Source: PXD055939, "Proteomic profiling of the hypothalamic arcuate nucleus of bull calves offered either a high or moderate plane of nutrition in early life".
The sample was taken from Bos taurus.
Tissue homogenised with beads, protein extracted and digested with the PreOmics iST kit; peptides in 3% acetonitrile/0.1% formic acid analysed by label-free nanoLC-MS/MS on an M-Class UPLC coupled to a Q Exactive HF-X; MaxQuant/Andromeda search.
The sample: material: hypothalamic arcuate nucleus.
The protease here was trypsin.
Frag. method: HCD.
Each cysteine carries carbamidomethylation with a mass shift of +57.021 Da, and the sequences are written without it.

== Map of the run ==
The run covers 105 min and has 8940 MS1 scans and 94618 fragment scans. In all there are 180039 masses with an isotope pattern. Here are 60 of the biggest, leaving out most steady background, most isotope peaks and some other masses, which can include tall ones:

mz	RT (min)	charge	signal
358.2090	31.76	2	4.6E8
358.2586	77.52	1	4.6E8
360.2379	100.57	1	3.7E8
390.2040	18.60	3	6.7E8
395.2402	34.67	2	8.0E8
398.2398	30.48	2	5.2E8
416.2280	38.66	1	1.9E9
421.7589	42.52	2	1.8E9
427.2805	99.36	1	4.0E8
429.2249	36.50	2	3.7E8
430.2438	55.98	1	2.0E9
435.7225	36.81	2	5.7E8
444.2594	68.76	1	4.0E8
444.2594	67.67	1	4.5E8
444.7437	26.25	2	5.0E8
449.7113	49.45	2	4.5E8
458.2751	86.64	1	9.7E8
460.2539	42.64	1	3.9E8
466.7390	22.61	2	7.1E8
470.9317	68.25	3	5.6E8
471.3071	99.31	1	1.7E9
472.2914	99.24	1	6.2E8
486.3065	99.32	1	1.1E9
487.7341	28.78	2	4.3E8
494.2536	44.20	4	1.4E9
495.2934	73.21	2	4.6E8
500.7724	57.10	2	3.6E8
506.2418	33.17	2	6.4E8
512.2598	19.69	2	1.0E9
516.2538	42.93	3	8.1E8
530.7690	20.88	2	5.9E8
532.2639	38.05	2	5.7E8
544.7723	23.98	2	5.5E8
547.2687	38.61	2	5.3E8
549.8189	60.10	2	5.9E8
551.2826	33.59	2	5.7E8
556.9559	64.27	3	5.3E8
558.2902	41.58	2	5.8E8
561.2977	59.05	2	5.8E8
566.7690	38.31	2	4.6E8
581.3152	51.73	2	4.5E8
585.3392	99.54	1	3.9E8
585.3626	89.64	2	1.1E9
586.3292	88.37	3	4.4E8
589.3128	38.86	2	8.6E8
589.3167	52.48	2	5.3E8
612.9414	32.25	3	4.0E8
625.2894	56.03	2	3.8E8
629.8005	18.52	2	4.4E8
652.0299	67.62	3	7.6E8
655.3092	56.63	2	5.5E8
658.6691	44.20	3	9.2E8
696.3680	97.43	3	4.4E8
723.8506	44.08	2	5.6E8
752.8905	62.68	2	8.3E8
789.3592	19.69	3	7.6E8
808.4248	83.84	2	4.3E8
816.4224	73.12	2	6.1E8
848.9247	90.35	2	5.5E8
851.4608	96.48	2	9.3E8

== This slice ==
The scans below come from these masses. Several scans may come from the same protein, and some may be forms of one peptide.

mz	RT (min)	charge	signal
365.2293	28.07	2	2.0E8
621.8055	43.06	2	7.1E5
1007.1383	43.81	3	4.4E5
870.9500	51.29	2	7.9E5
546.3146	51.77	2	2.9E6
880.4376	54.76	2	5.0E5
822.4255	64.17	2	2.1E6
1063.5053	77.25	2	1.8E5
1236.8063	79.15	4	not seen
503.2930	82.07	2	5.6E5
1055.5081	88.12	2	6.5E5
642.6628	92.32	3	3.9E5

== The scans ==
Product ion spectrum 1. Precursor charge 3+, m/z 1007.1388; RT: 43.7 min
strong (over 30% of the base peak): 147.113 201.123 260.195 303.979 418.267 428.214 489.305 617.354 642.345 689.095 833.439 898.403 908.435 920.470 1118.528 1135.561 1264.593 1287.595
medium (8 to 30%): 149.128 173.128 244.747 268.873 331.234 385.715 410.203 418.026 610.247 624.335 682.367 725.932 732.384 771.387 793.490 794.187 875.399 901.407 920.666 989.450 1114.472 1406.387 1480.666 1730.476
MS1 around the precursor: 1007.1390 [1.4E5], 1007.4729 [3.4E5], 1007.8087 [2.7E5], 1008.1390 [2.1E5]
Interpretation: TVASSPVGPQTQAEGESEEQSSTDQASAIK, probability 0.99
Fragment ions:
147.113: y(1)
260.195: y(2)
331.234: y(3)
418.267: y(4)
489.305: y(5)
617.354: y(6)
732.384: y(7)
833.439: y(8)
920.470: y(9)
1135.561: y(11)
1264.593: y(12)
1480.666: y(14)
898.403: y(17) 2+
1287.595: y(25) 2+
201.123: b(2)
642.345: b(7)
1118.528: y(11)-NH3
428.214: b(5)-H2O
624.335: b(7)-H2O
173.128: a(2)

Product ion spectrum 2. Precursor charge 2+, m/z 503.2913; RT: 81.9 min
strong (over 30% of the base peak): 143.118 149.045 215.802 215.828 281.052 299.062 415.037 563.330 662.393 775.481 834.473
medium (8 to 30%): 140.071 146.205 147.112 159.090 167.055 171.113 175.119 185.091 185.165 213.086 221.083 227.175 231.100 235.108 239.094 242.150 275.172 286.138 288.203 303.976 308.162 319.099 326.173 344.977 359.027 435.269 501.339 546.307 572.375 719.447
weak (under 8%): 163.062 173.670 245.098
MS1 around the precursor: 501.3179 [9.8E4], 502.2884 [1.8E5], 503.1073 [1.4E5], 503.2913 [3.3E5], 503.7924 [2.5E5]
Interpretation: ETLVQFLR, probability 0.99
Fragment ions:
175.119: y(1)
288.203: y(2)
435.269: y(3)
563.330: y(4)
662.393: y(5)
775.481: y(6)
231.100: b(2)
546.307: y(4)-NH3
213.086: b(2)-H2O
326.173: b(3)-H2O

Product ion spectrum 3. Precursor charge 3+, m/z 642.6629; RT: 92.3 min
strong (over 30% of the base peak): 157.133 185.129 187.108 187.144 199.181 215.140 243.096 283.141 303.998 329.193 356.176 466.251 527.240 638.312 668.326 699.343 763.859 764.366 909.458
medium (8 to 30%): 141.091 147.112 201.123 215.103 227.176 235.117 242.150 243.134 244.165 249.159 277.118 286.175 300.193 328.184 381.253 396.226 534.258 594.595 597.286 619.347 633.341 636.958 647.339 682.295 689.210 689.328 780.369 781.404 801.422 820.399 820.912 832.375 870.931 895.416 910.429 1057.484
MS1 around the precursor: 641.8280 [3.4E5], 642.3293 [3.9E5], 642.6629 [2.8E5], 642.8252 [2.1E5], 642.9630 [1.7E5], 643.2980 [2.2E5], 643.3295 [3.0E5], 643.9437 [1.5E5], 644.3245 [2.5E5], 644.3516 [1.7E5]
Interpretation: ALTLESCLQQLAMHPGR selected as M+1, probability 0.99
Fragment ions:
329.193: y(3)
466.251: y(4)
597.286: y(5)
668.326: y(6)
781.404: y(7)
909.458: y(8)
699.343: y(12) 2+
763.859: y(13) 2+
820.399: y(14) 2+
870.931: y(15) 2+
185.129: b(2)
286.175: b(3)
381.253: b(4)-H2O
157.133: a(2)
764.366: y(13) 2+ M+1

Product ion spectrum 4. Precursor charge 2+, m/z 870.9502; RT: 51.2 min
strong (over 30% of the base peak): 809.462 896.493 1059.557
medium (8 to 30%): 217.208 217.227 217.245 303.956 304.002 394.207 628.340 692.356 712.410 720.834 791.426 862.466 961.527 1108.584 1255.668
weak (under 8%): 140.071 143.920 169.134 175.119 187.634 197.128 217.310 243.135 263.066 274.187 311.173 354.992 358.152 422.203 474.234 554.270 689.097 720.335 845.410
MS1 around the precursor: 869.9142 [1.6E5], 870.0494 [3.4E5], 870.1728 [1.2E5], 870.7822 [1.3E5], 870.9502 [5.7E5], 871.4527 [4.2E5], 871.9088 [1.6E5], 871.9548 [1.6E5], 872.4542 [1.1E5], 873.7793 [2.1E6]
Interpretation: LEEGGPVYSPPAQAAVR, probability 0.99
Fragment ions:
175.119: y(1)
274.187: y(2)
712.410: y(7)
809.462: y(8)
896.493: y(9)
1059.557: y(10)
1255.668: y(12)
628.340: y(12) 2+
243.135: b(2)
845.410: b(8)
169.134: int(PV-CO)
197.128: int(PV)
311.173: int(GGPV)
394.207: int(PPAQ)

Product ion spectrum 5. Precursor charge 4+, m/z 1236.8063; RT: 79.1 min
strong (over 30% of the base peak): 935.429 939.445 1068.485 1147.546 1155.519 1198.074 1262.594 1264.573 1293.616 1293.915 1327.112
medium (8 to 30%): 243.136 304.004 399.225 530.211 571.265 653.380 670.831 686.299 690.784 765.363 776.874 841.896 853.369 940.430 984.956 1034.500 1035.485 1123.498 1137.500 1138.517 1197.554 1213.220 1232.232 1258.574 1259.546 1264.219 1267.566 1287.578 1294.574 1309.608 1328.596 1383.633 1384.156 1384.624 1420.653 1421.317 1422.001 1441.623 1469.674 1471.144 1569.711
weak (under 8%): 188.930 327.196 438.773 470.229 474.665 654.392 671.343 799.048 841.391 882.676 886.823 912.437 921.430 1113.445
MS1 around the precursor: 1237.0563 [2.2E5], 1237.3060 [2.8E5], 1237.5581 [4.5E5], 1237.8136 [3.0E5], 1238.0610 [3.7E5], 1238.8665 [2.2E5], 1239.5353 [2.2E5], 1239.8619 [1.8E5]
Interpretation: unidentified

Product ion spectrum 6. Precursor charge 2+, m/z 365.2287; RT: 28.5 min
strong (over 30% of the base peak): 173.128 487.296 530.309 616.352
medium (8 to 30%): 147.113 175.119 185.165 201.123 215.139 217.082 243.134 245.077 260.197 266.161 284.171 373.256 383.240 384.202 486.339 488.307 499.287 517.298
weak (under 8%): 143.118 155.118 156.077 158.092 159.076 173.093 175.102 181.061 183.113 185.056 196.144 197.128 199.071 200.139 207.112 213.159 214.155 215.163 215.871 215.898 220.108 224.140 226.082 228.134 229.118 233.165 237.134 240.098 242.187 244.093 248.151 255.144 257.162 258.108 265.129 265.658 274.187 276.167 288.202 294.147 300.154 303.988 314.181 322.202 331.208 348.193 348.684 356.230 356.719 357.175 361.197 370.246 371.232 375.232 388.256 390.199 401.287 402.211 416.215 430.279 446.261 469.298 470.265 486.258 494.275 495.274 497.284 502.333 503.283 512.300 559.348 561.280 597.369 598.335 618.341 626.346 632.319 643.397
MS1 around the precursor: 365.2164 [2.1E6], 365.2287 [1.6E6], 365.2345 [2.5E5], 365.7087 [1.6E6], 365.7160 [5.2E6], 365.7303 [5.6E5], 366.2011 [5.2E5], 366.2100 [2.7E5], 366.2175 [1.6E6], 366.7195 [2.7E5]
Interpretation: GLGEILK, probability 0.70
Fragment ions:
147.113: y(1)
260.197: y(2)
502.333: y(4)
559.348: y(5)
228.134: b(3)
357.175: b(4)
470.265: b(5)
242.187: y(2)-H2O
143.118: a(2)
200.139: a(3)
356.230: precursor-H2O 2+
356.719: precursor-NH3 2+

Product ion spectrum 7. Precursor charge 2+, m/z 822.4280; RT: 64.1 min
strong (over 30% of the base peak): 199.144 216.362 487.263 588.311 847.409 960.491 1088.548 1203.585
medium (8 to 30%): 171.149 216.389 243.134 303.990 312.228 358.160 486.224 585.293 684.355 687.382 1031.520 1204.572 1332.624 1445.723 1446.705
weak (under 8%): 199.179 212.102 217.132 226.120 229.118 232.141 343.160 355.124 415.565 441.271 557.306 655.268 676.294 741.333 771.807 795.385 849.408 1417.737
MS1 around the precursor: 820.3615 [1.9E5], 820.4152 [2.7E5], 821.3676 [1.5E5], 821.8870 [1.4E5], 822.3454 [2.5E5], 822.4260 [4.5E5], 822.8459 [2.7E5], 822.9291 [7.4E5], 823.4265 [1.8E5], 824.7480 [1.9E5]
Interpretation: VVLEDGALCVTPGTGR, probability 0.99
Fragment ions:
232.141: y(2)
487.263: y(5)
588.311: y(6)
687.382: y(7)
847.409: y(8)
960.491: y(9)
1031.520: y(10)
1088.548: y(11)
1203.585: y(12)
1332.624: y(13)
1445.723: y(14)
199.144: b(2)
312.228: b(3)
441.271: b(4)
684.355: b(7)
171.149: a(2)
243.134: int(LE)
358.160: int(LED)

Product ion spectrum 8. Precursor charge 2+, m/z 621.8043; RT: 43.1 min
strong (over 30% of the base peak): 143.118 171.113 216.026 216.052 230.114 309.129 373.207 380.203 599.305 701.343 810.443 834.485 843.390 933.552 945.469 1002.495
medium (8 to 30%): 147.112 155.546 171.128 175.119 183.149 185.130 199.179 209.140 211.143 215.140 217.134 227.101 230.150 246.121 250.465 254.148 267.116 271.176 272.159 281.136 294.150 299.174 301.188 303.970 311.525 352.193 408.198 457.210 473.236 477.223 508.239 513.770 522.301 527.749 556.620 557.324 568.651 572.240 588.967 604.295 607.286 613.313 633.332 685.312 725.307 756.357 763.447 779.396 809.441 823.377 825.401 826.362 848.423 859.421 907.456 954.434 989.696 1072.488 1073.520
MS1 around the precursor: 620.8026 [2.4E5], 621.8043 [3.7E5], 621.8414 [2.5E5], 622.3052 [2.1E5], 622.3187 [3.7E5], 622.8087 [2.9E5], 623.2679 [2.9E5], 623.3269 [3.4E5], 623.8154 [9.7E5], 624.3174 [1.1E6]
Interpretation: GITQSALDYM(ox)K, probability 0.99
Fragment ions:
147.112: y(1)
294.150: y(2)
457.210: y(3)
572.240: y(4)
685.312: y(5)
756.357: y(6)
843.390: y(7)
1072.488: y(9)
171.113: b(2)
272.159: b(3)
230.150: y(2)-CH4SO
508.239: y(4)-CH4SO
779.396: y(7)-CH4SO
826.362: y(7)-NH3
954.434: y(8)-NH3
477.223: y(8)-H2O 2+
527.749: y(9)-H2O 2+
254.148: b(3)-H2O
143.118: a(2)

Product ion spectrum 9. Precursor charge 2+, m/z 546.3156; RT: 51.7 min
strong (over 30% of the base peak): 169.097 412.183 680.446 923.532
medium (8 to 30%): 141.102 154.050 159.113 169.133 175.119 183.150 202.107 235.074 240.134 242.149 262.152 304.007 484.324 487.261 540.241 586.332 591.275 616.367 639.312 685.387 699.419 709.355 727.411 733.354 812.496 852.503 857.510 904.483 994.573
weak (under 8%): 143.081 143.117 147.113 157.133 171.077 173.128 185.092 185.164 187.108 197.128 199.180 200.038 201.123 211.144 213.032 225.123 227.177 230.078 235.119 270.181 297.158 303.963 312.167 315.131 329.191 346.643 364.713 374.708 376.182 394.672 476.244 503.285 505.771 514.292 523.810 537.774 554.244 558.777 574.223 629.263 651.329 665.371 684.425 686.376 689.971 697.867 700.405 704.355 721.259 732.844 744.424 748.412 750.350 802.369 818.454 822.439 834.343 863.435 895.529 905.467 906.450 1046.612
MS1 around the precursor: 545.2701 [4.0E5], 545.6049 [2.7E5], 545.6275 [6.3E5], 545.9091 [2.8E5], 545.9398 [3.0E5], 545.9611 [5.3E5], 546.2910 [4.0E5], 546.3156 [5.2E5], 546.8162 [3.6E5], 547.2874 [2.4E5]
Interpretation: PAAGDPVPLVR, probability 0.90; else PAAGDPVPIVR, probability 0.10
The sequence fits with Ile and with Leu.
Fragment ions for the leading candidate:
175.119: y(1)
484.324: y(4)
680.446: y(6)
852.503: y(8)
923.532: y(9)
994.573: y(10)
169.097: b(2)
240.134: b(3)
297.158: b(4)
412.183: b(5)
141.102: a(2)
315.131: int(AAGD)

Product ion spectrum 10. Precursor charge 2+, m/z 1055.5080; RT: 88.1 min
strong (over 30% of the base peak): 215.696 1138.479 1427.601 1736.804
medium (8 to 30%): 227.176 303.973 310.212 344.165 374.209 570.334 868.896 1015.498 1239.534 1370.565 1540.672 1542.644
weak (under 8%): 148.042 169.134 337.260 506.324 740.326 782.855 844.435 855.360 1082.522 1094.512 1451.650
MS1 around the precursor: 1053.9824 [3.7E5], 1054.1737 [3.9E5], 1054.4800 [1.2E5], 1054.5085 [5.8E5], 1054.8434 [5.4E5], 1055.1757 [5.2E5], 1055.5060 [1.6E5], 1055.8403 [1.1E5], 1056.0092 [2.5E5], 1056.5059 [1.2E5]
Interpretation: LLM(ox)PVLGMTPADDFCQGTK, probability 0.99
Fragment ions:
740.326: y(6)
855.360: y(7)
1138.479: y(10)
1239.534: y(11)
1370.565: y(12)
1427.601: y(13)
1540.672: y(14)
1736.804: y(16)
868.896: y(16) 2+
227.176: b(2)
374.209: b(3)
570.334: b(5)
310.212: b(3)-CH4SO
344.165: int(M(ox)PV)

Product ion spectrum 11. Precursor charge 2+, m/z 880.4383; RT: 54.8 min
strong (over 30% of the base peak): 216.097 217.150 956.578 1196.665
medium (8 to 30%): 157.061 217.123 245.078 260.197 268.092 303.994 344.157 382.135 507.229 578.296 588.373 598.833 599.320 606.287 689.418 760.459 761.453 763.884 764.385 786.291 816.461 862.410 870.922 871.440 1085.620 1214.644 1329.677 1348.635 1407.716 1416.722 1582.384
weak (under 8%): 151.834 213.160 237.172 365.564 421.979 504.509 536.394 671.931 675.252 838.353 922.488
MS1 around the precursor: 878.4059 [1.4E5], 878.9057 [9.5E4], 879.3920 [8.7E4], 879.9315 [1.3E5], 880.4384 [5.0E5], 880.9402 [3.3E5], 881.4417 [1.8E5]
Interpretation: SQQSDEEPVATSQLLK, probability 0.99
Fragment ions:
260.197: y(2)
588.373: y(5)
689.418: y(6)
760.459: y(7)
956.578: y(9)
1085.620: y(10)
1329.677: y(12)
1416.722: y(13)
216.097: b(2)
344.157: b(3)
675.252: b(6)
1196.665: y(11)-H2O
598.833: y(11)-H2O 2+
599.320: y(11)-NH3 2+
763.884: y(14)-H2O 2+
764.385: y(14)-NH3 2+
786.291: b(7)-H2O
871.440: precursor-H2O 2+
245.078: int(DE)

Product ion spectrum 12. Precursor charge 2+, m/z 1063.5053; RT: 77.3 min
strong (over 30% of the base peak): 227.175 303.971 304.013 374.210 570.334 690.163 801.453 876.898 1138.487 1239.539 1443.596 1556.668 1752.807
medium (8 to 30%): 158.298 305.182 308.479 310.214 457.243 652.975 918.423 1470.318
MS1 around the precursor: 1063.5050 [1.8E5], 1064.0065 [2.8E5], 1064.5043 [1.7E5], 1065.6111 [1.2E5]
Against scan 10, the neutral mass is about 15.99 Da heavier. Recurring here: scan 10's b(2), b(3), b(5), y(10) and y(11). Moved by the same mass, divided by the ion's charge: scan 10's y(13) to 1443.596, y(14) to 1556.668, y(16) to 1752.807, y(16) 2+ to 876.898.
Interpretation: LLM(ox)PVLGM(ox)TPADDFCQGTK, probability 0.90
Fragment ions:
305.182: y(3)
1138.487: y(10)
1239.539: y(11)
1443.596: y(13)
1556.668: y(14)
1752.807: y(16)
876.898: y(16) 2+
227.175: b(2)
374.210: b(3)
570.334: b(5)
310.214: b(3)-CH4SO

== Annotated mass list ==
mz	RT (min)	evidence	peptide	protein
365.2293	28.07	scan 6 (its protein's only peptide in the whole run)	GLGEILK (uncertain)	UPK1B, if the peptide is right (rests on one peptide)
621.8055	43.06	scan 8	GITQSALDYM(ox)K	UBR4
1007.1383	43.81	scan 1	TVASSPVGPQTQAEGESEEQSSTDQASAIK	UBR4
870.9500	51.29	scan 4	LEEGGPVYSPPAQAAVR	LETM1
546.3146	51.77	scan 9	PAAGDPVPLVR	FAM151A
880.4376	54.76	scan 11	SQQSDEEPVATSQLLK	UBR4
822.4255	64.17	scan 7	VVLEDGALCVTPGTGR	DPYSL4
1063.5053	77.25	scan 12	LLM(ox)PVLGM(ox)TPADDFCQGTK	DPYSL4
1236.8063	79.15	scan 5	unlabelled	-
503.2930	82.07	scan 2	ETLVQFLR	UBR4
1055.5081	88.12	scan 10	LLM(ox)PVLGMTPADDFCQGTK	DPYSL4
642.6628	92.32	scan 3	ALTLESCLQQLAMHPGR selected as M+1	FAM151A

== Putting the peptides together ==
- Scans 1, 2, 8 and 11: 4 peptides of Ubiquitin protein ligase E3 component n-recognin 4 (UBR4, A0AAA9TU63). These scans cover residues 272-301, 3176-3191, 3471-3478 and 4751-4761 of its 5248 residues.
- Scans 3 and 9: 2 peptides of Protein FAM151A (FAM151A, F1N3E9). These scans cover residues 377-387 and 393-409 of its 586 residues.
- Scans 7, 10 and 12: 2 peptides of Dihydropyrimidinase-related protein 4 (DPYSL4, A2VDS7). These scans cover residues 76-94 and 452-467 of its 572 residues.